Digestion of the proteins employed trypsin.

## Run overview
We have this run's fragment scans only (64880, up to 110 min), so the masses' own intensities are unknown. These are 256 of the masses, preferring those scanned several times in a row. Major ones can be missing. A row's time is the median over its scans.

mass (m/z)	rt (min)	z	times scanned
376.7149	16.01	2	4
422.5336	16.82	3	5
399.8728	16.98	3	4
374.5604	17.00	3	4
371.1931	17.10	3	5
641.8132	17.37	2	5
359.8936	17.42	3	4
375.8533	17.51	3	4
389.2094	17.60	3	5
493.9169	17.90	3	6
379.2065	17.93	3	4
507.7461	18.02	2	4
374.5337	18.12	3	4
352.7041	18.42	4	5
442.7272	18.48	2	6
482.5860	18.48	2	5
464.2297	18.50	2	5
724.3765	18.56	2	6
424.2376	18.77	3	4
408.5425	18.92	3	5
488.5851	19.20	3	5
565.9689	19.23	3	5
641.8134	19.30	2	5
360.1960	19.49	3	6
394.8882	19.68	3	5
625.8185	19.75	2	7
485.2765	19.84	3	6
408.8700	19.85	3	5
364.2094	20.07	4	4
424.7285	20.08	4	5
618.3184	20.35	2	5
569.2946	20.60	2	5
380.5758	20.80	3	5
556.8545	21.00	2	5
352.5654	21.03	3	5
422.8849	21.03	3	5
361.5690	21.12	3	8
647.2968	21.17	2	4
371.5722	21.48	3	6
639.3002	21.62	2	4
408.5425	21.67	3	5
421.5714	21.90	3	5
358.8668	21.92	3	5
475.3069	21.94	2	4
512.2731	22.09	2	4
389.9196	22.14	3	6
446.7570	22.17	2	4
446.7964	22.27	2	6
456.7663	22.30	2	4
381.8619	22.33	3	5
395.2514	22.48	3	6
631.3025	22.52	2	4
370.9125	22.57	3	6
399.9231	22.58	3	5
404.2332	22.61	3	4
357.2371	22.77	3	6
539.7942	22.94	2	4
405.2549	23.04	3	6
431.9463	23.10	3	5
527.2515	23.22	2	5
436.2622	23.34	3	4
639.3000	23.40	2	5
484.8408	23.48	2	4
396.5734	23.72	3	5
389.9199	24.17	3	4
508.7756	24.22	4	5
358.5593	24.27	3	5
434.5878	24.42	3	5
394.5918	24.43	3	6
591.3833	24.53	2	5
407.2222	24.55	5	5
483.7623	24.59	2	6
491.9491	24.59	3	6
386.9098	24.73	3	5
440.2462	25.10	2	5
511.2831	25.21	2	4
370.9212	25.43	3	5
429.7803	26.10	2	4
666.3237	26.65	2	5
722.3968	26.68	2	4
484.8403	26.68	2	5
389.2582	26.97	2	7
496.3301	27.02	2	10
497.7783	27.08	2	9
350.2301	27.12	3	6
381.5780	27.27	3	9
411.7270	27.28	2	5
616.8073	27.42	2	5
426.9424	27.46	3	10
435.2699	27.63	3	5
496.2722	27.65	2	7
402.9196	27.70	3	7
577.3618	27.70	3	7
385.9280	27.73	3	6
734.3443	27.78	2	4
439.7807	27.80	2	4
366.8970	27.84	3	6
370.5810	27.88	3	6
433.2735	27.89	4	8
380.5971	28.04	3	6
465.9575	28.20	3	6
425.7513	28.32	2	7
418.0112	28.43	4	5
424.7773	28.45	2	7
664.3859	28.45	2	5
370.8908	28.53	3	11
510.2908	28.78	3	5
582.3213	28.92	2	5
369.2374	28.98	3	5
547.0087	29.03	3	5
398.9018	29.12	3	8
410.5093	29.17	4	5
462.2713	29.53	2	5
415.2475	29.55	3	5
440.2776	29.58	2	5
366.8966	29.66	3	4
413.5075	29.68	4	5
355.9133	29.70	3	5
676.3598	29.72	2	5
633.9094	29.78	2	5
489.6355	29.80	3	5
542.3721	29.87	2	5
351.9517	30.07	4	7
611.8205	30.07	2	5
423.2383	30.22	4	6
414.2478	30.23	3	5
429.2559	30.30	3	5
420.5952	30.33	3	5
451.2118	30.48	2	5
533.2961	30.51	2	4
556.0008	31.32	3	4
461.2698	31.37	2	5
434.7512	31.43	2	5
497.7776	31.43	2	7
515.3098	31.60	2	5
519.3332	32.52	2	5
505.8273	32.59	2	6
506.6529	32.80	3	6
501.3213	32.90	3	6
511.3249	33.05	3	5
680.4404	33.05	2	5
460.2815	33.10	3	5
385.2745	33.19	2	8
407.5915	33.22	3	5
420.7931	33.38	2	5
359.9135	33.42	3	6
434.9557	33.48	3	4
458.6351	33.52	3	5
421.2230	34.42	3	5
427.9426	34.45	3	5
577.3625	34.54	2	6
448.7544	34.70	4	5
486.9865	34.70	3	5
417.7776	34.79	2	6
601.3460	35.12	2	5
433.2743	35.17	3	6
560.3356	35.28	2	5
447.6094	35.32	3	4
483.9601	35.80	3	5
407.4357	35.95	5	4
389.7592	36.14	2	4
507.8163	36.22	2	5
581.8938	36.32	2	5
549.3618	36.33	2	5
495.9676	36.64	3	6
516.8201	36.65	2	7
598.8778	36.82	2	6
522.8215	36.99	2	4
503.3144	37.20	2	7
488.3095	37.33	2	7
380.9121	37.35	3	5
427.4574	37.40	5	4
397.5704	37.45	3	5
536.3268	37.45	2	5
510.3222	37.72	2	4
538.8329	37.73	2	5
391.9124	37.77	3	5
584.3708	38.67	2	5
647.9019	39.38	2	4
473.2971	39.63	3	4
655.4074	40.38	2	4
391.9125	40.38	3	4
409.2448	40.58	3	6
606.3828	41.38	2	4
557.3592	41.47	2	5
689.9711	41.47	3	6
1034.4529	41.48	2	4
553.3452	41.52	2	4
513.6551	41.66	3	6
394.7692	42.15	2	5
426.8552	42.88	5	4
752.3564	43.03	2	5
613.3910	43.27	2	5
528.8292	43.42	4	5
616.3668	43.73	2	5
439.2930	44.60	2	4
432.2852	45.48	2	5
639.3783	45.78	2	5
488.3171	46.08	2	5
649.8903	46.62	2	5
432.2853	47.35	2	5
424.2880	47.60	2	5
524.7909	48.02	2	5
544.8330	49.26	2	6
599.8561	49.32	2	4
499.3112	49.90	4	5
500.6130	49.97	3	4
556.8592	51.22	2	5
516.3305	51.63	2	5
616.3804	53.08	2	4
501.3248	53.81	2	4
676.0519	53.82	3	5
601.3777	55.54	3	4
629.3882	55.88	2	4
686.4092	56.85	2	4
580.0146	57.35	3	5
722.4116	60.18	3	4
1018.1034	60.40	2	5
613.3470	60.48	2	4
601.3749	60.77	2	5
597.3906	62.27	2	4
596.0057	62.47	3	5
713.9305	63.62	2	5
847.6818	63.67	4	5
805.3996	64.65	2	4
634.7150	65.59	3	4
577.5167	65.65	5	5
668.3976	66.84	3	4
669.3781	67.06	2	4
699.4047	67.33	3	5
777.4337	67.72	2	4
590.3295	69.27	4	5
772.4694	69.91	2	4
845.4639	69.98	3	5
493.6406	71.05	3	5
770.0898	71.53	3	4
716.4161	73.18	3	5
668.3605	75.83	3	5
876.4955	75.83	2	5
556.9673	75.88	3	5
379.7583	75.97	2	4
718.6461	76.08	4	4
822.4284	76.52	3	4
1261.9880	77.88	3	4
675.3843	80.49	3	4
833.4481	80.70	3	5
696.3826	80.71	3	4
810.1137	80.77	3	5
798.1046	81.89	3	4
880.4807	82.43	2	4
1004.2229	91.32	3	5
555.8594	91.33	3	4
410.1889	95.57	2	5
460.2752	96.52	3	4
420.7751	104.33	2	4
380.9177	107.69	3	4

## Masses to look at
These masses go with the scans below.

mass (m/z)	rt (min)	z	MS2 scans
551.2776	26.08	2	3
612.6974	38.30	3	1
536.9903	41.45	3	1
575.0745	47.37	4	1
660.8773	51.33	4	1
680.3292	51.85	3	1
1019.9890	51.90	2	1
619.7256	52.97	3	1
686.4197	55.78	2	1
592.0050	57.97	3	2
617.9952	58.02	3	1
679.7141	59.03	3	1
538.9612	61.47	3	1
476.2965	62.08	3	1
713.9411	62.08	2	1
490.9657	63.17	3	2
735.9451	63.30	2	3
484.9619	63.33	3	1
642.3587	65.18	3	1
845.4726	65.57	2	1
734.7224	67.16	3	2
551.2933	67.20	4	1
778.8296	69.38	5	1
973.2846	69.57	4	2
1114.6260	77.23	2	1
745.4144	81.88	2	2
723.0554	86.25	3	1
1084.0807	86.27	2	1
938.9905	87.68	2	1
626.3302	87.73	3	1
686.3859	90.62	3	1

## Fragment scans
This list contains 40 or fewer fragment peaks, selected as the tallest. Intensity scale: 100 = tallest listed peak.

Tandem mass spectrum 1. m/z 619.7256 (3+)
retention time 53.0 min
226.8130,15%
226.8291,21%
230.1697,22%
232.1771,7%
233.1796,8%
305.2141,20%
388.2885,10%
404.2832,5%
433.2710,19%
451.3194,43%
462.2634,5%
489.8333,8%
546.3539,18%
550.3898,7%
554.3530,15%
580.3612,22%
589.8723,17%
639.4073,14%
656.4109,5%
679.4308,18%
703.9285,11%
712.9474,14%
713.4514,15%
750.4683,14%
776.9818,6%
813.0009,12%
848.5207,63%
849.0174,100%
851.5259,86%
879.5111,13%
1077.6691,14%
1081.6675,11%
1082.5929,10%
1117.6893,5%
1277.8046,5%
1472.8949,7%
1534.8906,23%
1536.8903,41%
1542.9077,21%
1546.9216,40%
Top hit: [TMTpro]-QLK[TMTpro]EAVEK[TMTpro] (0.99)
Assigned peaks: 451.3194 -> y1, 580.3612 -> y2, 679.4308 -> y3, 750.4683 -> y4, 879.5111 -> y5, 656.4109 -> y6++, 712.9474 -> y7++, 433.2710 -> b1, 546.3539 -> b2, 489.8333 -> b3++, 554.3530 -> b4++, 589.8723 -> b5++, 1277.8046 -> b6, 639.4073 -> b6++, 703.9285 -> b7++, 305.2141 -> whole tag, 713.4514 -> y7++ isotope

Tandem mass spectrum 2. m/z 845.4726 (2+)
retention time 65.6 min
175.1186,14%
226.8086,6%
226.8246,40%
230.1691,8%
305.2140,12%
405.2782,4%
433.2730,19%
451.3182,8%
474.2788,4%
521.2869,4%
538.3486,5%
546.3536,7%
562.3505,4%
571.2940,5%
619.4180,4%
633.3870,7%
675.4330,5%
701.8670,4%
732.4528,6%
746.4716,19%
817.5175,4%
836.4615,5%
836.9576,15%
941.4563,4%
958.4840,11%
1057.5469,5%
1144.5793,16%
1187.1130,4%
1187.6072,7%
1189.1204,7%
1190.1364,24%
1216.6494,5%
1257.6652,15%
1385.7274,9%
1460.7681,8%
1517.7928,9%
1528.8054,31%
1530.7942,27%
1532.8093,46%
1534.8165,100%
Top hit: [TMTpro]-QLSVNQQNWLR (0.99)
Assigned peaks: 175.1186 -> y1, 474.2788 -> y3, 958.4840 -> y7, 1057.5469 -> y8, 1144.5793 -> y9, 1257.6652 -> y10, 433.2730 -> b1, 546.3536 -> b2, 633.3870 -> b3, 732.4528 -> b4, 1216.6494 -> b8, 571.2940 -> y4-NH3, 941.4563 -> y7-NH3, 405.2782 -> a1, 836.4615 -> precursor-H2O++, 836.9576 -> precursor-NH3++, 305.2140 -> whole tag

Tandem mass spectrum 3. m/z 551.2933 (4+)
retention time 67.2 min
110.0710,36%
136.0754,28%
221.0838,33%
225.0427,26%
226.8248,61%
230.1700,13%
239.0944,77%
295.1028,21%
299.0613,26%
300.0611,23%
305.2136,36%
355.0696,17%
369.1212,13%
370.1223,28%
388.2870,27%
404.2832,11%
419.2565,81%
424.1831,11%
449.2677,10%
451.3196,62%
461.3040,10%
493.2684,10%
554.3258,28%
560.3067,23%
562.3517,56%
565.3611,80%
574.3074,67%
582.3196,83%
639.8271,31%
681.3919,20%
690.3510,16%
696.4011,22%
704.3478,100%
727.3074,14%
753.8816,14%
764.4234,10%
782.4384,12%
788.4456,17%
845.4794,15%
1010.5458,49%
Top hit: [TMTpro]-NYVTLDHMEVMNK[TMTpro] (0.99)
Assigned peaks: 451.3196 -> y1, 565.3611 -> y2, 696.4011 -> y3, 419.2565 -> b1, 582.3196 -> b2, 681.3919 -> b3, 782.4384 -> b4, 1010.5458 -> b6, 574.3074 -> b7++, 639.8271 -> b8++, 704.3478 -> b9++, 753.8816 -> b10++, 764.4234 -> b4-H2O, 554.3258 -> a2, 110.0710 -> Imm-H, 136.0754 -> Imm-Y, 305.2136 -> whole tag

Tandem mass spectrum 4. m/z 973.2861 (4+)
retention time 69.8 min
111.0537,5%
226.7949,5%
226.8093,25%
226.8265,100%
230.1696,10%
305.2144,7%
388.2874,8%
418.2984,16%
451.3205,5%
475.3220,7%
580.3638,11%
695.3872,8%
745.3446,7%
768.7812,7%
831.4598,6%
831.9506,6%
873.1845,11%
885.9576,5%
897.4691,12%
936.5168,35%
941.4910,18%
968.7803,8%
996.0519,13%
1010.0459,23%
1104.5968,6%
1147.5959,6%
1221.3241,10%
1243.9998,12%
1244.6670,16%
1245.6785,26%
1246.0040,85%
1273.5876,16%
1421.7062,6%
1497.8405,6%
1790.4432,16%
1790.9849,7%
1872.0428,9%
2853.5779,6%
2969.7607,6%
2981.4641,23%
Top hit: [TMTpro]-IGYSGDSSSDISLK[TMTpro]PLNYEQK[TMTpro]DEK[TMTpro] (0.90)
Assigned peaks: 451.3205 -> y1, 580.3638 -> y2, 695.3872 -> y3, 831.4598 -> y8++, 1872.0428 -> y10, 936.5168 -> y10++, 768.7812 -> y11+++, 873.1845 -> y14+++, 418.2984 -> b1, 475.3220 -> b2, 897.4691 -> b6, 1273.5876 -> b10, 1010.0459 -> b14++, 1244.6670 -> b18-H2O++, 968.7803 -> precursor-H2O++++, 305.2144 -> whole tag

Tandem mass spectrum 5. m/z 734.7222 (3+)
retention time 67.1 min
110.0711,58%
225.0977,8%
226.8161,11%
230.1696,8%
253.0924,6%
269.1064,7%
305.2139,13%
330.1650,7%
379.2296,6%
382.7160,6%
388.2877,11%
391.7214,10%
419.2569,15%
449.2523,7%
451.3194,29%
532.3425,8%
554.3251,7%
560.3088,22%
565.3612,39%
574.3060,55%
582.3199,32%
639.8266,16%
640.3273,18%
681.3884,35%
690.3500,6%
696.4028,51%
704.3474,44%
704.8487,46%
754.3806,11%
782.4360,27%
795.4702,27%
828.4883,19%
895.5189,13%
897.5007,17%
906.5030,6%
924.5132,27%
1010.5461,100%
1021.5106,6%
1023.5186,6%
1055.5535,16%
Same neutral mass as scan 3, in a different charge state and at about the same time. Shared peaks include that scan's b4, b6, b7++, b8++, b9++, y1, y2 and y3.
Top hit: [TMTpro]-NYVTLDHMEVMNK[TMTpro] (0.99)
Assigned peaks: 451.3194 -> y1, 565.3612 -> y2, 696.4028 -> y3, 795.4702 -> y4, 924.5132 -> y5, 1055.5535 -> y6, 419.2569 -> b1, 582.3199 -> b2, 681.3884 -> b3, 782.4360 -> b4, 895.5189 -> b5, 1010.5461 -> b6, 574.3060 -> b7++, 639.8266 -> b8++, 704.3474 -> b9++, 906.5030 -> y5-H2O, 554.3251 -> a2, 225.0977 -> DH-CO internal, 253.0924 -> DH internal, 269.1064 -> HM internal, 330.1650 -> TLD internal, 110.0711 -> Imm-H, 305.2139 -> whole tag, 640.3273 -> b8++ isotope, 704.8487 -> b9++ isotope

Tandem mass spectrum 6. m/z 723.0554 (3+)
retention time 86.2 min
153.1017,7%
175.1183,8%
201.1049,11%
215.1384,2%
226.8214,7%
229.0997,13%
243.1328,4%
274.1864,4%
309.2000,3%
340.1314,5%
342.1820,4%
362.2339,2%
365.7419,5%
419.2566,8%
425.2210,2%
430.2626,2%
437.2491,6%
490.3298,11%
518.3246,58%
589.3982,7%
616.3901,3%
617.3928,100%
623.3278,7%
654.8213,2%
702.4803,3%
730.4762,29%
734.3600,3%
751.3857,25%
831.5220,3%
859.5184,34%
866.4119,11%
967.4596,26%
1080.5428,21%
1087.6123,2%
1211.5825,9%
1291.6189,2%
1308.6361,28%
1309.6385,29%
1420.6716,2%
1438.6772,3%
Top hit: [TMTpro]-GGVVIEPMLTDQWYVR (0.99)
Assigned peaks: 175.1183 -> y1, 274.1864 -> y2, 437.2491 -> y3, 623.3278 -> y4, 751.3857 -> y5, 866.4119 -> y6, 967.4596 -> y7, 1080.5428 -> y8, 1211.5825 -> y9, 1308.6361 -> y10, 654.8213 -> y10++, 362.2339 -> b1, 419.2566 -> b2, 518.3246 -> b3, 617.3928 -> b4, 730.4762 -> b5, 859.5184 -> b6, 1087.6123 -> b8, 734.3600 -> y5-NH3, 1291.6189 -> y10-NH3, 490.3298 -> a3, 589.3982 -> a4, 702.4803 -> a5, 831.5220 -> a6, 201.1049 -> PM-CO internal, 215.1384 -> LT internal, 229.0997 -> PM internal, 243.1328 -> IE internal, 342.1820 -> PML internal, 1309.6385 -> y10 isotope

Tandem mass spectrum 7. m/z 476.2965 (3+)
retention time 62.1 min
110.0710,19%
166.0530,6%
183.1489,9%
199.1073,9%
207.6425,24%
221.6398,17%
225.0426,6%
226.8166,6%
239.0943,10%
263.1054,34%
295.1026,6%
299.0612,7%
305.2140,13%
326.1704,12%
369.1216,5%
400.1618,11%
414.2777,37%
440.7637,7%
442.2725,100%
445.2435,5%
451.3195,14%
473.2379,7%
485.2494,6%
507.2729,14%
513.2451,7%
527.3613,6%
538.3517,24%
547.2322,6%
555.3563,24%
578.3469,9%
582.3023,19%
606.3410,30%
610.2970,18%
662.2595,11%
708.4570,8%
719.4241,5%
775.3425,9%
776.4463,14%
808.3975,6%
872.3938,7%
Top hit: [TMTpro]-DSVIGLSK[TMTpro] (0.99)
Assigned peaks: 451.3195 -> y1, 538.3517 -> y2, 708.4570 -> y4, 507.2729 -> b2, 606.3410 -> b3, 719.4241 -> b4, 776.4463 -> b5, 578.3469 -> a3, 305.2140 -> whole tag

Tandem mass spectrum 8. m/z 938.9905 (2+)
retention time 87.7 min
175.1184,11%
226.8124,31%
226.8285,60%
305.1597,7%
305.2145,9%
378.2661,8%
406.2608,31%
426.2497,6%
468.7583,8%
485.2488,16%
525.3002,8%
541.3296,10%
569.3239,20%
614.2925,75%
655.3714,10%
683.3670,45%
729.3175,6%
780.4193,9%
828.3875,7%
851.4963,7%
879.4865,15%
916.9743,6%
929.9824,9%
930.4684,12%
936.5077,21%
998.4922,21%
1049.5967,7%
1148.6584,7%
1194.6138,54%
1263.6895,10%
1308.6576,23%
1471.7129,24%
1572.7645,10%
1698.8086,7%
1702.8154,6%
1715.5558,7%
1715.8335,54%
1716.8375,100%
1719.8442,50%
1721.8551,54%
Top hit: [TMTpro]-TYNPVGIVDEYFR (0.99)
Assigned peaks: 175.1184 -> y1, 485.2488 -> y3, 614.2925 -> y4, 729.3175 -> y5, 828.3875 -> y6, 998.4922 -> y8, 1194.6138 -> y10, 1308.6576 -> y11, 1471.7129 -> y12, 406.2608 -> b1, 569.3239 -> b2, 683.3670 -> b3, 780.4193 -> b4, 879.4865 -> b5, 936.5077 -> b6, 1049.5967 -> b7, 1148.6584 -> b8, 1263.6895 -> b9, 305.1597 -> y2-NH3, 378.2661 -> a1, 541.3296 -> a2, 655.3714 -> a3, 851.4963 -> a5, 929.9824 -> precursor-H2O++, 930.4684 -> precursor-NH3++, 305.2145 -> whole tag

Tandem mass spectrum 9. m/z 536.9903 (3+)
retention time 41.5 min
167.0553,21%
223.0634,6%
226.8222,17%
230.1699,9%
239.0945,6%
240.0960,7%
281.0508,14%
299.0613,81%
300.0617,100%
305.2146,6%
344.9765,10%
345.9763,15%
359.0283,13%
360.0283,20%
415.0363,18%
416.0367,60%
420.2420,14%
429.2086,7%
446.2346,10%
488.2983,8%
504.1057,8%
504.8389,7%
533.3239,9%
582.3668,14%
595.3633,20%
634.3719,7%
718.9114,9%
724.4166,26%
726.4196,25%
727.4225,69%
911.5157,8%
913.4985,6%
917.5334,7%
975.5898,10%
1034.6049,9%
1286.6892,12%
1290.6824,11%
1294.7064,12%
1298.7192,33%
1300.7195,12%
Top hit: [TMTpro]-DLTPK[TMTpro]PSSR (0.90)
Assigned peaks: 446.2346 -> y4, 975.5898 -> y6, 488.2983 -> y6++, 595.3633 -> y8++, 420.2420 -> b1, 533.3239 -> b2, 634.3719 -> b3, 582.3668 -> b5++, 429.2086 -> y4-NH3, 305.2146 -> whole tag

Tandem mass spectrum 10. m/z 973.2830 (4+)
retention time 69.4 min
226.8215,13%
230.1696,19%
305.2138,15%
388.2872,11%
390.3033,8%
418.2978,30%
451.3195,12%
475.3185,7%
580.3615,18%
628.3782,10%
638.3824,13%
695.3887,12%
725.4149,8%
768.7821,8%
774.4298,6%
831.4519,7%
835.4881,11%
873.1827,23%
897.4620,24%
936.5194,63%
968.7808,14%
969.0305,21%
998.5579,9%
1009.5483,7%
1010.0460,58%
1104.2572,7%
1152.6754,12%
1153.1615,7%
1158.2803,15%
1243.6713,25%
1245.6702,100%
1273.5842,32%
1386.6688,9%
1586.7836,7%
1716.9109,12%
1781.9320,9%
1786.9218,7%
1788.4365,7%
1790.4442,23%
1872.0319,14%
The same precursor as scan 4 and at about the same time. Shared peaks include scan 4's y1, y2, y3, y8++, y10, y10++, y11+++ and y14+++.
Top hit: [TMTpro]-IGYSGDSSSDISLK[TMTpro]PLNYEQK[TMTpro]DEK[TMTpro] (0.99)
Assigned peaks: 451.3195 -> y1, 580.3615 -> y2, 695.3887 -> y3, 628.3782 -> y5++, 774.4298 -> y7++, 831.4519 -> y8++, 1872.0319 -> y10, 936.5194 -> y10++, 1152.6754 -> y11++, 768.7821 -> y11+++, 835.4881 -> y13+++, 873.1827 -> y14+++, 998.5579 -> y18+++, 1158.2803 -> y23+++, 418.2978 -> b1, 475.3185 -> b2, 638.3824 -> b3, 725.4149 -> b4, 897.4620 -> b6, 1273.5842 -> b10, 1386.6688 -> b11, 1586.7836 -> b13, 1010.0460 -> b14++, 1104.2572 -> b22+++, 390.3033 -> a1, 968.7808 -> precursor-H2O++++, 969.0305 -> precursor-NH3++++, 305.2138 -> whole tag

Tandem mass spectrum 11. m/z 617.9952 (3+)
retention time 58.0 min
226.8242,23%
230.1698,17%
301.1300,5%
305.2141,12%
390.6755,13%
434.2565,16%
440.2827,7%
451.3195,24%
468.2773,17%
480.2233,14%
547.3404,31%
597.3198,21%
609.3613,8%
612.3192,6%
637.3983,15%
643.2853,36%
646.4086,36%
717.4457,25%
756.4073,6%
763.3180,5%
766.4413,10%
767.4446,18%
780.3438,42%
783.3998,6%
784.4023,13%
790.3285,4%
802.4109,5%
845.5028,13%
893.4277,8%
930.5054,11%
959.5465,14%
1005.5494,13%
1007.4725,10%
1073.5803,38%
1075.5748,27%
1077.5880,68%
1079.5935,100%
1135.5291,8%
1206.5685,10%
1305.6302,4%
Top hit: [TMTpro]-ELVAQNIHYMSSR (0.99)
Assigned peaks: 480.2233 -> y4, 643.2853 -> y5, 780.3438 -> y6, 390.6755 -> y6++, 893.4277 -> y7, 1007.4725 -> y8, 1135.5291 -> y9, 1206.5685 -> y10, 1305.6302 -> y11, 434.2565 -> b1, 547.3404 -> b2, 646.4086 -> b3, 717.4457 -> b4, 845.5028 -> b5, 959.5465 -> b6, 763.3180 -> y6-NH3, 612.3192 -> precursor-NH3+++, 305.2141 -> whole tag

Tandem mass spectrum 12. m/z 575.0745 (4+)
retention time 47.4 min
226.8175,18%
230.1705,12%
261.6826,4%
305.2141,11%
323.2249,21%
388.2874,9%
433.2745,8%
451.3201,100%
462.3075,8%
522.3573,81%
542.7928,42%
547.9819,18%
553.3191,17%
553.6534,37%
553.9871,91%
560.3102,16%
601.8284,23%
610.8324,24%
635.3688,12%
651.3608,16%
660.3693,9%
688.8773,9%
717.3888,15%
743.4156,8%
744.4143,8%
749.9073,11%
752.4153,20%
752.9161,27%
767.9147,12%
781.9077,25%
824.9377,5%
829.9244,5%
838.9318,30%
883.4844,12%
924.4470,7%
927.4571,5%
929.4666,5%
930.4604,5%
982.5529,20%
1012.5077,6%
Top hit: [TMTpro]-TNSIYVHTVGGENVAK[TMTpro] (0.99)
Assigned peaks: 451.3201 -> y1, 522.3573 -> y2, 261.6826 -> y2++, 883.4844 -> b5, 982.5529 -> b6, 560.3102 -> b7++, 610.8324 -> b8++, 660.3693 -> b9++, 688.8773 -> b10++, 717.3888 -> b11++, 781.9077 -> b12++, 838.9318 -> b13++, 601.8284 -> b8-H2O++, 651.3608 -> b9-H2O++, 829.9244 -> b13-H2O++, 305.2141 -> whole tag

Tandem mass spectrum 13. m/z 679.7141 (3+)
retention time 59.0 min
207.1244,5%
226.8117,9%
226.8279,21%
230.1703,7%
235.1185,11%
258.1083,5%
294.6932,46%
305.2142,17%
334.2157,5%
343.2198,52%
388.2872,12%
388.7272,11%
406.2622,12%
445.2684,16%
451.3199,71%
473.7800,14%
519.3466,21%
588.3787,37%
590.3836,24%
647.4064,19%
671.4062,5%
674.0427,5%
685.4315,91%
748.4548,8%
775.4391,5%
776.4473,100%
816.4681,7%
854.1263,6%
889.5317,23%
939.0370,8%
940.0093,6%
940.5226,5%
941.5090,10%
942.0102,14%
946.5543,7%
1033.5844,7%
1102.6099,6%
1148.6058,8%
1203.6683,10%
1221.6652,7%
Top hit: [TMTpro]-TIAGEIGSSTMPHK[TMTpro] (0.99)
Assigned peaks: 451.3199 -> y1, 588.3787 -> y2, 294.6932 -> y2++, 685.4315 -> y3, 343.2198 -> y3++, 816.4681 -> y4, 1148.6058 -> y8, 406.2622 -> b1, 519.3466 -> b2, 590.3836 -> b3, 647.4064 -> b4, 776.4473 -> b5, 889.5317 -> b6, 946.5543 -> b7, 1033.5844 -> b8, 1221.6652 -> b10, 1102.6099 -> b9-H2O, 748.4548 -> a5, 674.0427 -> precursor-NH3+++, 207.1244 -> PH-CO internal, 235.1185 -> PH internal, 258.1083 -> AGE internal, 305.2142 -> whole tag

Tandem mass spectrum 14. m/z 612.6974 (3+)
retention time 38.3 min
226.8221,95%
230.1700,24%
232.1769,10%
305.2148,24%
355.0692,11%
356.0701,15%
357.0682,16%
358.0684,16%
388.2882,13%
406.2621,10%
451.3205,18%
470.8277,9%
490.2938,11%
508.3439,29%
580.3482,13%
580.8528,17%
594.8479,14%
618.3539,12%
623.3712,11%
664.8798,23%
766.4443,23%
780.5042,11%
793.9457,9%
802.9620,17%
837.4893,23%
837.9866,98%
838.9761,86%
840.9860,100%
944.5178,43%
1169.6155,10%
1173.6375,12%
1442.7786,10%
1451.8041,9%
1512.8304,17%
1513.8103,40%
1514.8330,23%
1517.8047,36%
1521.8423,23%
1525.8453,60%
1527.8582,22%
Top hit: [TMTpro]-GQQYK[TMTpro]DGK[TMTpro] (0.90)
Assigned peaks: 451.3205 -> y1, 508.3439 -> y2, 623.3712 -> y3, 490.2938 -> b2, 618.3539 -> b3, 664.8798 -> b6++, 305.2148 -> whole tag

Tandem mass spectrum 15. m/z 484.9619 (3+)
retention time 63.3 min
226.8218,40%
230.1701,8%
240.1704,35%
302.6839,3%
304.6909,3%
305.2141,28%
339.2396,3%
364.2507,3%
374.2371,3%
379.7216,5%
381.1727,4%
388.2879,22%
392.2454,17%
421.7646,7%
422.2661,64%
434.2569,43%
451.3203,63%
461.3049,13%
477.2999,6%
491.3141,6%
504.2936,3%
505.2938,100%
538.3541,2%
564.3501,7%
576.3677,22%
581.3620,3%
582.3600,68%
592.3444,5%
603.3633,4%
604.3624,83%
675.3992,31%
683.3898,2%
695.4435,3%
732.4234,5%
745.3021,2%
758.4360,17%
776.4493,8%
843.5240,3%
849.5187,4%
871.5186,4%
Top hit: [TMTpro]-EAVAT[Dehydrated]IMK[TMTpro] (0.90)
Assigned peaks: 451.3203 -> y1, 582.3600 -> y2, 695.4435 -> y3, 849.5187 -> y5, 434.2569 -> b1, 505.2938 -> b2, 604.3624 -> b3, 675.3992 -> b4, 758.4360 -> b5, 871.5186 -> b6, 564.3501 -> y2-H2O, 477.2999 -> a2, 576.3677 -> a3, 843.5240 -> a6, 305.2141 -> whole tag

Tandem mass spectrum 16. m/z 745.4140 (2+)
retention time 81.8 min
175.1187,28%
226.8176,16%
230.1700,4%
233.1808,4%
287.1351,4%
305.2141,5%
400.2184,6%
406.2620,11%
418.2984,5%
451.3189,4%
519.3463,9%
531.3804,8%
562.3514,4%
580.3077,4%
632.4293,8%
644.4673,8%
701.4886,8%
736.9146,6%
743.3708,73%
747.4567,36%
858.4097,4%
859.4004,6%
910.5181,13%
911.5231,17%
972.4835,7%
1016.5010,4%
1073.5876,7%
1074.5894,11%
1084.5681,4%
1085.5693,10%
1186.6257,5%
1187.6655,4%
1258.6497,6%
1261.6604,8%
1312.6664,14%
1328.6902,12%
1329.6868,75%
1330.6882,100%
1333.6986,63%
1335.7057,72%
Top hit: [TMTpro]-TLIDYYLER (0.99)
Assigned peaks: 175.1187 -> y1, 580.3077 -> y4, 743.3708 -> y5, 1084.5681 -> y8, 406.2620 -> b1, 519.3463 -> b2, 632.4293 -> b3, 747.4567 -> b4, 910.5181 -> b5, 1073.5876 -> b6, 287.1351 -> y2-NH3, 400.2184 -> y3-NH3, 305.2141 -> whole tag

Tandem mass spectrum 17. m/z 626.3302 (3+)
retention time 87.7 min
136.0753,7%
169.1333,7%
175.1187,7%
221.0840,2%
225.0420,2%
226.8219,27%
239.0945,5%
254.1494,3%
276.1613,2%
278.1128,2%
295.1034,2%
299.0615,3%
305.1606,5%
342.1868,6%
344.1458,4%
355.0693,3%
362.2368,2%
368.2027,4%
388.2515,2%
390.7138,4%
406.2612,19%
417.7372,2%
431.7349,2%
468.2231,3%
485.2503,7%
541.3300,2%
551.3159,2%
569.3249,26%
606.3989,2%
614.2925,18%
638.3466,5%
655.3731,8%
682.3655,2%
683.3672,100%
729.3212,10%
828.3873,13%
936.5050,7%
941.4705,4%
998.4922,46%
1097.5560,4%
The same neutral mass as scan 8, in a different charge state and at about the same time. Shared peaks include that scan's b3, b6, y1, y3, y4, y5, y6 and y8.
Top hit: [TMTpro]-TYNPVGIVDEYFR (0.99)
Assigned peaks: 175.1187 -> y1, 485.2503 -> y3, 614.2925 -> y4, 729.3212 -> y5, 828.3873 -> y6, 941.4705 -> y7, 998.4922 -> y8, 1097.5560 -> y9, 406.2612 -> b1, 569.3249 -> b2, 683.3672 -> b3, 936.5050 -> b6, 305.1606 -> y2-NH3, 468.2231 -> y3-NH3, 551.3159 -> b2-H2O, 541.3300 -> a2, 655.3731 -> a3, 254.1494 -> PVG internal, 278.1128 -> YN internal, 344.1458 -> VDE internal, 136.0753 -> Imm-Y

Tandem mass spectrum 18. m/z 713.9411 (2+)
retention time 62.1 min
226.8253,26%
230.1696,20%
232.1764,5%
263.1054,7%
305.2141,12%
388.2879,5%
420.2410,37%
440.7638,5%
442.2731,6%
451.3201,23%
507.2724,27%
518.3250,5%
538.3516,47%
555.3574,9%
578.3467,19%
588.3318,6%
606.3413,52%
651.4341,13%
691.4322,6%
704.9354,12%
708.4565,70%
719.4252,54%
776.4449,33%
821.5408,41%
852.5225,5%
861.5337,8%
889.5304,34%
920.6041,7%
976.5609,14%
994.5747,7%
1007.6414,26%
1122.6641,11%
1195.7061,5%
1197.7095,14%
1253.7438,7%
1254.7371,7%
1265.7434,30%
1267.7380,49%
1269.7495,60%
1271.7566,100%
The same neutral mass as scan 7, at another charge and at about the same time. The peaks in common include that scan's b2, b3, b4, b5, y1, y2 and y4.
Top hit: [TMTpro]-DSVIGLSK[TMTpro] (0.99)
Assigned peaks: 451.3201 -> y1, 538.3516 -> y2, 651.4341 -> y3, 708.4565 -> y4, 821.5408 -> y5, 920.6041 -> y6, 1007.6414 -> y7, 420.2410 -> b1, 507.2724 -> b2, 606.3413 -> b3, 719.4252 -> b4, 776.4449 -> b5, 889.5304 -> b6, 976.5609 -> b7, 691.4322 -> y4-NH3, 588.3318 -> b3-H2O, 578.3467 -> a3, 861.5337 -> a6, 704.9354 -> precursor-H2O++, 305.2141 -> whole tag

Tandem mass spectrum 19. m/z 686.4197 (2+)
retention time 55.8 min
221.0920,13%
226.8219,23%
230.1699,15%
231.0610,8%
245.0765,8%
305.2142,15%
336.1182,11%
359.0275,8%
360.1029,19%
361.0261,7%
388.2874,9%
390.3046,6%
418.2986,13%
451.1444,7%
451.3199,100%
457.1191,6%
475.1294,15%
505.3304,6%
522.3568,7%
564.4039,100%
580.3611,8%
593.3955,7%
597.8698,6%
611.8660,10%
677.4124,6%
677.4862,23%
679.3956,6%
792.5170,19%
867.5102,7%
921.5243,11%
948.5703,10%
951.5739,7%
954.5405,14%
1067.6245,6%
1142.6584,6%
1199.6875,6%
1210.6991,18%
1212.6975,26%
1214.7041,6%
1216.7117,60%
Top hit: [TMTpro]-LSSSLEK[TMTpro] (0.99)
Assigned peaks: 451.3199 -> y1, 580.3611 -> y2, 867.5102 -> y5, 954.5405 -> y6, 418.2986 -> b1, 505.3304 -> b2, 679.3956 -> b4, 921.5243 -> b6, 390.3046 -> a1, 677.4124 -> precursor-H2O++, 305.2142 -> whole tag

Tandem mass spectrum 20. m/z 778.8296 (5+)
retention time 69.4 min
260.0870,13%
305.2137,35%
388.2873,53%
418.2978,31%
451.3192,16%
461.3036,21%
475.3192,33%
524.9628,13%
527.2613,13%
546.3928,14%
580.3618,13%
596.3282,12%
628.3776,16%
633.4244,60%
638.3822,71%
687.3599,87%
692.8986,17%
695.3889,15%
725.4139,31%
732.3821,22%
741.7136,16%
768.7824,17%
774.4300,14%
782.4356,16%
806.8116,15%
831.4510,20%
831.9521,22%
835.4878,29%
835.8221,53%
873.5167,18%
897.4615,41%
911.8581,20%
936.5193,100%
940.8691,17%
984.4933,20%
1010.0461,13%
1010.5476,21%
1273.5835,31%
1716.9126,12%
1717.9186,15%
The same neutral mass as scan 4, in a different charge state and at about the same time. Recurring here: scan 4's b10, b14++, y1, y2, y3, y8++, y10++ and y11+++.
Top hit: [TMTpro]-IGYSGDSSSDISLK[TMTpro]PLNYEQK[TMTpro]DEK[TMTpro] (0.99)
Assigned peaks: 451.3192 -> y1, 580.3618 -> y2, 695.3889 -> y3, 628.3776 -> y5++, 692.8986 -> y6++, 774.4300 -> y7++, 831.4510 -> y8++, 936.5193 -> y10++, 768.7824 -> y11+++, 835.4878 -> y13+++, 418.2978 -> b1, 475.3192 -> b2, 638.3822 -> b3, 725.4139 -> b4, 782.4356 -> b5, 897.4615 -> b6, 984.4933 -> b7, 1273.5835 -> b10, 1010.0461 -> b14++, 260.0870 -> SGD internal, 546.3928 -> LK[TMTpro] internal, 633.4244 -> SLK[TMTpro] internal, 305.2137 -> whole tag, 831.9521 -> y8++ isotope, 835.8221 -> y13+++ isotope, 1010.5476 -> b14++ isotope

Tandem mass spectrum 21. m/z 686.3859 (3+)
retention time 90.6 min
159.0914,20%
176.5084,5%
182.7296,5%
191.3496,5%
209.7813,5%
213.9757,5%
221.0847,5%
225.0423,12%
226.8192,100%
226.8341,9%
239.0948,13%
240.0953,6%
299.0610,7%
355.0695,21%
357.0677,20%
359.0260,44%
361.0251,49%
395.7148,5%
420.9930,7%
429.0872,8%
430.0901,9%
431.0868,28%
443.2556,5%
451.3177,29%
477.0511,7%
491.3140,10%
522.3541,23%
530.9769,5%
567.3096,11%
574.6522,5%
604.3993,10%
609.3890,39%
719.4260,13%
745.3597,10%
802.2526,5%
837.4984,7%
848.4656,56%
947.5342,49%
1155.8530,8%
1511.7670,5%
Top hit: [TMTpro]-SVIDEVWSDLSAK[TMTpro] (0.99)
Assigned peaks: 451.3177 -> y1, 522.3541 -> y2, 609.3890 -> y3, 837.4984 -> y5, 491.3140 -> b2, 604.3993 -> b3, 719.4260 -> b4, 848.4656 -> b5, 947.5342 -> b6, 159.0914 -> Imm-W

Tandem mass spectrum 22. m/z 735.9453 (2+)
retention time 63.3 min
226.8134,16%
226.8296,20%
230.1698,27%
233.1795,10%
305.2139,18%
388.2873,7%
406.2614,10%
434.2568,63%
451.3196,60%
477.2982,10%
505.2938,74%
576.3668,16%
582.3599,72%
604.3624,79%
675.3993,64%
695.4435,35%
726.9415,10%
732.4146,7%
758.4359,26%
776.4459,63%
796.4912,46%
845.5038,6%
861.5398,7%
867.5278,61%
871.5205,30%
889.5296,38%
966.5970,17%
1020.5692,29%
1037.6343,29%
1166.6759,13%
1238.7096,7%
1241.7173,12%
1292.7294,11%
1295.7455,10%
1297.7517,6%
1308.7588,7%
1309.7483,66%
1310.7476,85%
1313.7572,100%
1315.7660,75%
Against scan 15, this peptide measures about 18.01 Da heavier. Recurring here: that scan's b1, b2, b3, b4, y1, y2 and y3. Moved by the same mass: scan 15's b5 to 776.4459, b6 to 889.5296, y5 to 867.5278.
Top hit: [TMTpro]-EAVATIMK[TMTpro] (0.99)
Assigned peaks: 451.3196 -> y1, 582.3599 -> y2, 695.4435 -> y3, 796.4912 -> y4, 867.5278 -> y5, 966.5970 -> y6, 1037.6343 -> y7, 434.2568 -> b1, 505.2938 -> b2, 604.3624 -> b3, 675.3993 -> b4, 776.4459 -> b5, 889.5296 -> b6, 1020.5692 -> b7, 758.4359 -> b5-H2O, 871.5205 -> b6-H2O, 406.2614 -> a1, 477.2982 -> a2, 576.3668 -> a3, 861.5398 -> a6, 726.9415 -> precursor-H2O++, 305.2139 -> whole tag

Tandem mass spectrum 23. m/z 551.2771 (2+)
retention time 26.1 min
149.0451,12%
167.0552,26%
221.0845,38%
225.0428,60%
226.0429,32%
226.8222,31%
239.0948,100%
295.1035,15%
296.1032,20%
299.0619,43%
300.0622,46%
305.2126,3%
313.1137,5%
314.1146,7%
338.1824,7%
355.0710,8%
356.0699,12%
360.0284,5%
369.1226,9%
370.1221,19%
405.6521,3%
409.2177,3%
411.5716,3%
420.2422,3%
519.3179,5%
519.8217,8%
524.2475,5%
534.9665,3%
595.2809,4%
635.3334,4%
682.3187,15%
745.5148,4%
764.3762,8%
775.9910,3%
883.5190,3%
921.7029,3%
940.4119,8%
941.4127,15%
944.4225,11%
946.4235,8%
Top hit: [TMTpro]-DSGAEYR (0.60) or none of these (0.40)
Assigned peaks: 338.1824 -> y2, 595.2809 -> y5, 682.3187 -> y6, 420.2422 -> b1, 635.3334 -> b4, 764.3762 -> b5, 305.2126 -> whole tag

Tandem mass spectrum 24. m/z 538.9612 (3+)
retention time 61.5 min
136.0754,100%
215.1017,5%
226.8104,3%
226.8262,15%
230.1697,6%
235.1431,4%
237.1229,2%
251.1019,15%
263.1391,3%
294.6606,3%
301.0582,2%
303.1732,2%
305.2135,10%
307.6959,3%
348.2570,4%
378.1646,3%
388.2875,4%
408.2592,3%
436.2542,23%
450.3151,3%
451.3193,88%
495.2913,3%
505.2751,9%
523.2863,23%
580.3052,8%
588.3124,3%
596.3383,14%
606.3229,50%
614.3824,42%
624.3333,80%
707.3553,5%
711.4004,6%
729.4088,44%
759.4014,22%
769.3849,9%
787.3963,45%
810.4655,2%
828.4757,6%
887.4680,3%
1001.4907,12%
Top hit: [TMTpro]-MSTYVDYK[TMTpro] (0.99)
Assigned peaks: 451.3193 -> y1, 614.3824 -> y2, 307.6959 -> y2++, 729.4088 -> y3, 828.4757 -> y4, 436.2542 -> b1, 523.2863 -> b2, 624.3333 -> b3, 787.3963 -> b4, 1001.4907 -> b6, 711.4004 -> y3-H2O, 810.4655 -> y4-H2O, 505.2751 -> b2-H2O, 606.3229 -> b3-H2O, 769.3849 -> b4-H2O, 408.2592 -> a1, 495.2913 -> a2, 596.3383 -> a3, 759.4014 -> a4, 215.1017 -> VD internal, 235.1431 -> YV-CO internal, 263.1391 -> YV internal, 378.1646 -> YVD internal, 136.0754 -> Imm-Y, 305.2135 -> whole tag

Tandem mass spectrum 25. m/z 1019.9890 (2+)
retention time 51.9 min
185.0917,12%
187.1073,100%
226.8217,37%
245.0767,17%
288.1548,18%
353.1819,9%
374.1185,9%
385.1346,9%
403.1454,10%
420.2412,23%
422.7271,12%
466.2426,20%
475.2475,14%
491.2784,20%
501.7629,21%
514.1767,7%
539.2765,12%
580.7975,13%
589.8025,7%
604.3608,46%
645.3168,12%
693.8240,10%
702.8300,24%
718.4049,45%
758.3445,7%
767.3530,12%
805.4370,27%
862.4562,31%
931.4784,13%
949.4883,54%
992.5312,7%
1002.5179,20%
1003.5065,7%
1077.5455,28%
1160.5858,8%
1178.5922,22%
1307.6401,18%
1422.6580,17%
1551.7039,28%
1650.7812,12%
Top hit: [TMTpro]-DALNSGSAGTEDEVTTPA (0.99)
Assigned peaks: 187.1073 -> y2, 288.1548 -> y3, 420.2412 -> b1, 491.2784 -> b2, 604.3608 -> b3, 718.4049 -> b4, 805.4370 -> b5, 862.4562 -> b6, 949.4883 -> b7, 1077.5455 -> b9, 1178.5922 -> b10, 1307.6401 -> b11, 1422.6580 -> b12, 1551.7039 -> b13, 1650.7812 -> b14, 931.4784 -> b7-H2O, 1002.5179 -> b8-H2O, 1003.5065 -> b8-NH3, 1160.5858 -> b10-H2O, 245.0767 -> ED internal, 374.1185 -> EDE internal, 403.1454 -> GTED internal

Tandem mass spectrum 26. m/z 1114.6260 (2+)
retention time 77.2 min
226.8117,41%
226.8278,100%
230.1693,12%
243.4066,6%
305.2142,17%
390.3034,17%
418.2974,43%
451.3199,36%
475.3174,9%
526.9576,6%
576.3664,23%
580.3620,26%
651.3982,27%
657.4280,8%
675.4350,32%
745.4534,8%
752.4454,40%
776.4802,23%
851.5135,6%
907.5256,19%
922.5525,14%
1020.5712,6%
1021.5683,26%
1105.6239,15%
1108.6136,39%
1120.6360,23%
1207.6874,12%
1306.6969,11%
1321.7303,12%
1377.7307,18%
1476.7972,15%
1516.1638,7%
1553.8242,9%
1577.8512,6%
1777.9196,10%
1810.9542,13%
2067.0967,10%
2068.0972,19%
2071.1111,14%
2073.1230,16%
Top hit: [TMTpro]-IGTVTMNVGEAVTAEK[TMTpro] (0.99)
Assigned peaks: 451.3199 -> y1, 580.3620 -> y2, 651.3982 -> y3, 752.4454 -> y4, 851.5135 -> y5, 922.5525 -> y6, 1108.6136 -> y8, 1207.6874 -> y9, 1321.7303 -> y10, 1553.8242 -> y12, 1810.9542 -> y15, 418.2974 -> b1, 475.3174 -> b2, 576.3664 -> b3, 675.4350 -> b4, 776.4802 -> b5, 907.5256 -> b6, 1021.5683 -> b7, 1120.6360 -> b8, 1306.6969 -> b10, 1377.7307 -> b11, 1476.7972 -> b12, 1577.8512 -> b13, 1777.9196 -> b15, 657.4280 -> b4-H2O, 390.3034 -> a1, 1105.6239 -> precursor-H2O++, 305.2142 -> whole tag

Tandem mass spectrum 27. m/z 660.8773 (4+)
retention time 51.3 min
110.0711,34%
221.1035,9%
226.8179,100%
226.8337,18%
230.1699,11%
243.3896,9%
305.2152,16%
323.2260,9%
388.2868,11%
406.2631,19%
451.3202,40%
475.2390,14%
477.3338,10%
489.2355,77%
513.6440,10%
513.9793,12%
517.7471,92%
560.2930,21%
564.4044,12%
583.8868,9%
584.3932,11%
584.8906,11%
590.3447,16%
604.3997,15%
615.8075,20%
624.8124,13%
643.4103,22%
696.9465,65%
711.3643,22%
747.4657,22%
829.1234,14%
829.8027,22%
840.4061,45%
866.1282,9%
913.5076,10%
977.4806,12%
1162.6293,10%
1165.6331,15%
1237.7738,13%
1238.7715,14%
Top hit: [TMTpro]-YNEEHGITPQGLNK[TMTpro]K[TMTpro] (0.99)
Assigned peaks: 451.3202 -> y1, 584.3932 -> y5++, 696.9465 -> y7++, 747.4657 -> y8++, 711.3643 -> b3, 840.4061 -> b4, 489.2355 -> b5++, 517.7471 -> b6++, 624.8124 -> b8++, 615.8075 -> b8-H2O++, 110.0711 -> Imm-H, 305.2152 -> whole tag, 584.8906 -> y5++ isotope

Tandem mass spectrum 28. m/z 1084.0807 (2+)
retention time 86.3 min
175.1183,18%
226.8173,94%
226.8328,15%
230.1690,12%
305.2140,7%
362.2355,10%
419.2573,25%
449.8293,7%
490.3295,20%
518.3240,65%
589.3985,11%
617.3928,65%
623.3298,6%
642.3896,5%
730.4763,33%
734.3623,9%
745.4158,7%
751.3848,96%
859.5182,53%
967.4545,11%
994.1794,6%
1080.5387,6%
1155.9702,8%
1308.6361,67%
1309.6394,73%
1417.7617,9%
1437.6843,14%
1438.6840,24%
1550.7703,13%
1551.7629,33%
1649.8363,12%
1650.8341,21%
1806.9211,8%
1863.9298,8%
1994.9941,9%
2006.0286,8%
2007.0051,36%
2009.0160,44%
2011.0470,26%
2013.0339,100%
Same neutral mass as scan 6, in a different charge state and at about the same time. Recurring here: that scan's b5, b6, y1, y4, y5, y7, y8 and y10.
Top hit: [TMTpro]-GGVVIEPMLTDQWYVR (0.99)
Assigned peaks: 175.1183 -> y1, 623.3298 -> y4, 751.3848 -> y5, 967.4545 -> y7, 1080.5387 -> y8, 1308.6361 -> y10, 1437.6843 -> y11, 1550.7703 -> y12, 1649.8363 -> y13, 362.2355 -> b1, 419.2573 -> b2, 518.3240 -> b3, 617.3928 -> b4, 730.4763 -> b5, 859.5182 -> b6, 734.3623 -> y5-NH3, 490.3295 -> a3, 589.3985 -> a4, 305.2140 -> whole tag, 1309.6394 -> y10 isotope, 1438.6840 -> y11 isotope, 1650.8341 -> y13 isotope

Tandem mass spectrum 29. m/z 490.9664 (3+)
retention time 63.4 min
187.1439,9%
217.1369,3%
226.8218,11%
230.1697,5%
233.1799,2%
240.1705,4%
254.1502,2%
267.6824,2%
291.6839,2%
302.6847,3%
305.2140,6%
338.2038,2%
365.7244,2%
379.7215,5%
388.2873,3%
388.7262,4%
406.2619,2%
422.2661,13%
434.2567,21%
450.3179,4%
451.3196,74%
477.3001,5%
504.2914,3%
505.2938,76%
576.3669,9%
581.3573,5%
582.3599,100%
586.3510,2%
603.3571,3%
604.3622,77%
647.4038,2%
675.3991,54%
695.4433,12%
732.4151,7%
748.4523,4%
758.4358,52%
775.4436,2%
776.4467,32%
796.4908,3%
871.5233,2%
Same neutral mass as scan 22, at another charge and at about the same time. The peaks in common include that scan's b2, b3, b4, b5, y1, y2, y3 and y4.
Top hit: [TMTpro]-EAVATIMK[TMTpro] (0.99)
Assigned peaks: 451.3196 -> y1, 582.3599 -> y2, 291.6839 -> y2++, 695.4433 -> y3, 796.4908 -> y4, 434.2567 -> b1, 505.2938 -> b2, 604.3622 -> b3, 675.3991 -> b4, 776.4467 -> b5, 586.3510 -> b3-H2O, 758.4358 -> b5-H2O, 871.5233 -> b6-H2O, 406.2619 -> a1, 477.3001 -> a2, 576.3669 -> a3, 647.4038 -> a4, 748.4523 -> a5, 305.2140 -> whole tag

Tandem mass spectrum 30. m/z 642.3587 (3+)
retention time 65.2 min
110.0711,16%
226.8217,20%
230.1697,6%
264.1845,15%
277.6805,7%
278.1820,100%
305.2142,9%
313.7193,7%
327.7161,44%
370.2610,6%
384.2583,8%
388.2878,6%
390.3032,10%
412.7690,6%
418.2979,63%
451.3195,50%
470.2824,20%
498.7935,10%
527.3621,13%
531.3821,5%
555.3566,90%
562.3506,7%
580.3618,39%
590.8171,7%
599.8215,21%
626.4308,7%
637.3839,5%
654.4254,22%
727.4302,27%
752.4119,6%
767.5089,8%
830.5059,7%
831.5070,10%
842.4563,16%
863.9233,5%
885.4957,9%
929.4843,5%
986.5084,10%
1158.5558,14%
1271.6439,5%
Top hit: [TMTpro]-LHVLGDGSDFEK[TMTpro] (0.99)
Assigned peaks: 451.3195 -> y1, 580.3618 -> y2, 727.4302 -> y3, 842.4563 -> y4, 929.4843 -> y5, 986.5084 -> y6, 1158.5558 -> y8, 1271.6439 -> y9, 418.2979 -> b1, 555.3566 -> b2, 278.1820 -> b2++, 654.4254 -> b3, 327.7161 -> b3++, 767.5089 -> b4, 384.2583 -> b4++, 412.7690 -> b5++, 470.2824 -> b6++, 498.7935 -> b7++, 599.8215 -> b9++, 562.3506 -> y2-H2O, 590.8171 -> b9-H2O++, 390.3032 -> a1, 527.3621 -> a2, 626.4308 -> a3, 110.0711 -> Imm-H, 305.2142 -> whole tag

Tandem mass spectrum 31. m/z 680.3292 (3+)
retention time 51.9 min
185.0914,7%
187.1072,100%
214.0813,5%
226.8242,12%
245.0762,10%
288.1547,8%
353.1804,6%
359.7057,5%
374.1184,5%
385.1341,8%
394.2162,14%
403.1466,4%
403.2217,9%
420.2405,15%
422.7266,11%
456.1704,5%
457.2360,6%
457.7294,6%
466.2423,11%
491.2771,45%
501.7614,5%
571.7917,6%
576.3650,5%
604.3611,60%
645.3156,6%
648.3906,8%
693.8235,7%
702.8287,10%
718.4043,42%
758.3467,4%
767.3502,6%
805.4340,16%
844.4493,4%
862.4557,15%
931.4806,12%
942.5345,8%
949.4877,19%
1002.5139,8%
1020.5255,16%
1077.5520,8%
The same neutral mass as scan 25, at another charge and at about the same time. Shared peaks include that scan's b3, b4, b5, b6, b7, b9, y2 and y3.
Top hit: [TMTpro]-DALNSGSAGTEDEVTTPA (0.99)
Assigned peaks: 187.1072 -> y2, 288.1547 -> y3, 420.2405 -> b1, 491.2771 -> b2, 604.3611 -> b3, 718.4043 -> b4, 805.4340 -> b5, 862.4557 -> b6, 949.4877 -> b7, 1020.5255 -> b8, 1077.5520 -> b9, 844.4493 -> b6-H2O, 931.4806 -> b7-H2O, 1002.5139 -> b8-H2O, 576.3650 -> a3, 245.0762 -> ED internal, 374.1184 -> EDE internal, 403.1466 -> GTED internal

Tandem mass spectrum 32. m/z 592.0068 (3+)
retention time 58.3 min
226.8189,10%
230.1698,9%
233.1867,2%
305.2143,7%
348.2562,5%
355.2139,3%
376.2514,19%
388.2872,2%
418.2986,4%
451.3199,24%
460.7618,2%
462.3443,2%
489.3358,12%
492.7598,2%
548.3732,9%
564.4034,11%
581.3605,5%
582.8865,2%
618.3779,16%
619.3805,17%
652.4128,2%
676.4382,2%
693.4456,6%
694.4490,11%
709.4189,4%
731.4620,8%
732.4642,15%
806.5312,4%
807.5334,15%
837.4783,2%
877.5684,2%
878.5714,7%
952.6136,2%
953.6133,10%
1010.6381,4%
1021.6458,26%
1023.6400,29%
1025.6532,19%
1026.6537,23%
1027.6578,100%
Top hit: [TMTpro]-IYQQM[Oxidation]LEPK[TMTpro] (0.90)
Assigned peaks: 451.3199 -> y1, 548.3732 -> y2, 418.2986 -> b1, 581.3605 -> b2, 709.4189 -> b3, 837.4783 -> b4, 460.7618 -> y5-NH3++, 305.2143 -> whole tag

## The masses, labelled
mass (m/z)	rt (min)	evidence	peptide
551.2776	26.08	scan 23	[TMTpro]-DSGAEYR (uncertain)
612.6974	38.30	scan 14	[TMTpro]-GQQYK[TMTpro]DGK[TMTpro]
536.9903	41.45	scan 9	[TMTpro]-DLTPK[TMTpro]PSSR
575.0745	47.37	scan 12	[TMTpro]-TNSIYVHTVGGENVAK[TMTpro]
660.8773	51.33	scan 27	[TMTpro]-YNEEHGITPQGLNK[TMTpro]K[TMTpro]
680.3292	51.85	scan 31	[TMTpro]-DALNSGSAGTEDEVTTPA
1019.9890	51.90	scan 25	[TMTpro]-DALNSGSAGTEDEVTTPA
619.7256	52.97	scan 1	[TMTpro]-QLK[TMTpro]EAVEK[TMTpro]
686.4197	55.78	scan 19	[TMTpro]-LSSSLEK[TMTpro]
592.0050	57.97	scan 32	[TMTpro]-IYQQM[Oxidation]LEPK[TMTpro]
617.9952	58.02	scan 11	[TMTpro]-ELVAQNIHYMSSR
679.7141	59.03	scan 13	[TMTpro]-TIAGEIGSSTMPHK[TMTpro]
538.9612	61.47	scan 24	[TMTpro]-MSTYVDYK[TMTpro]
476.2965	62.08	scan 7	[TMTpro]-DSVIGLSK[TMTpro]
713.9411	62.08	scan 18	[TMTpro]-DSVIGLSK[TMTpro]
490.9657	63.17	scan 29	[TMTpro]-EAVATIMK[TMTpro]
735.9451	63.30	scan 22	[TMTpro]-EAVATIMK[TMTpro]
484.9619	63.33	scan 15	[TMTpro]-EAVAT[Dehydrated]IMK[TMTpro]
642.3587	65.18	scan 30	[TMTpro]-LHVLGDGSDFEK[TMTpro]
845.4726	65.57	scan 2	[TMTpro]-QLSVNQQNWLR
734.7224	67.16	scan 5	[TMTpro]-NYVTLDHMEVMNK[TMTpro]
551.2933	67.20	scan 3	[TMTpro]-NYVTLDHMEVMNK[TMTpro]
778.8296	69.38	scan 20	[TMTpro]-IGYSGDSSSDISLK[TMTpro]PLNYEQK[TMTpro]DEK[TMTpro]
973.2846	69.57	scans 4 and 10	[TMTpro]-IGYSGDSSSDISLK[TMTpro]PLNYEQK[TMTpro]DEK[TMTpro]
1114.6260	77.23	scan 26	[TMTpro]-IGTVTMNVGEAVTAEK[TMTpro]
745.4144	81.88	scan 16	[TMTpro]-TLIDYYLER
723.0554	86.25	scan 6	[TMTpro]-GGVVIEPMLTDQWYVR
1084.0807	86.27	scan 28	[TMTpro]-GGVVIEPMLTDQWYVR
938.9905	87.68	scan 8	[TMTpro]-TYNPVGIVDEYFR
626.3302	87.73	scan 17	[TMTpro]-TYNPVGIVDEYFR
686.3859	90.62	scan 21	[TMTpro]-SVIDEVWSDLSAK[TMTpro]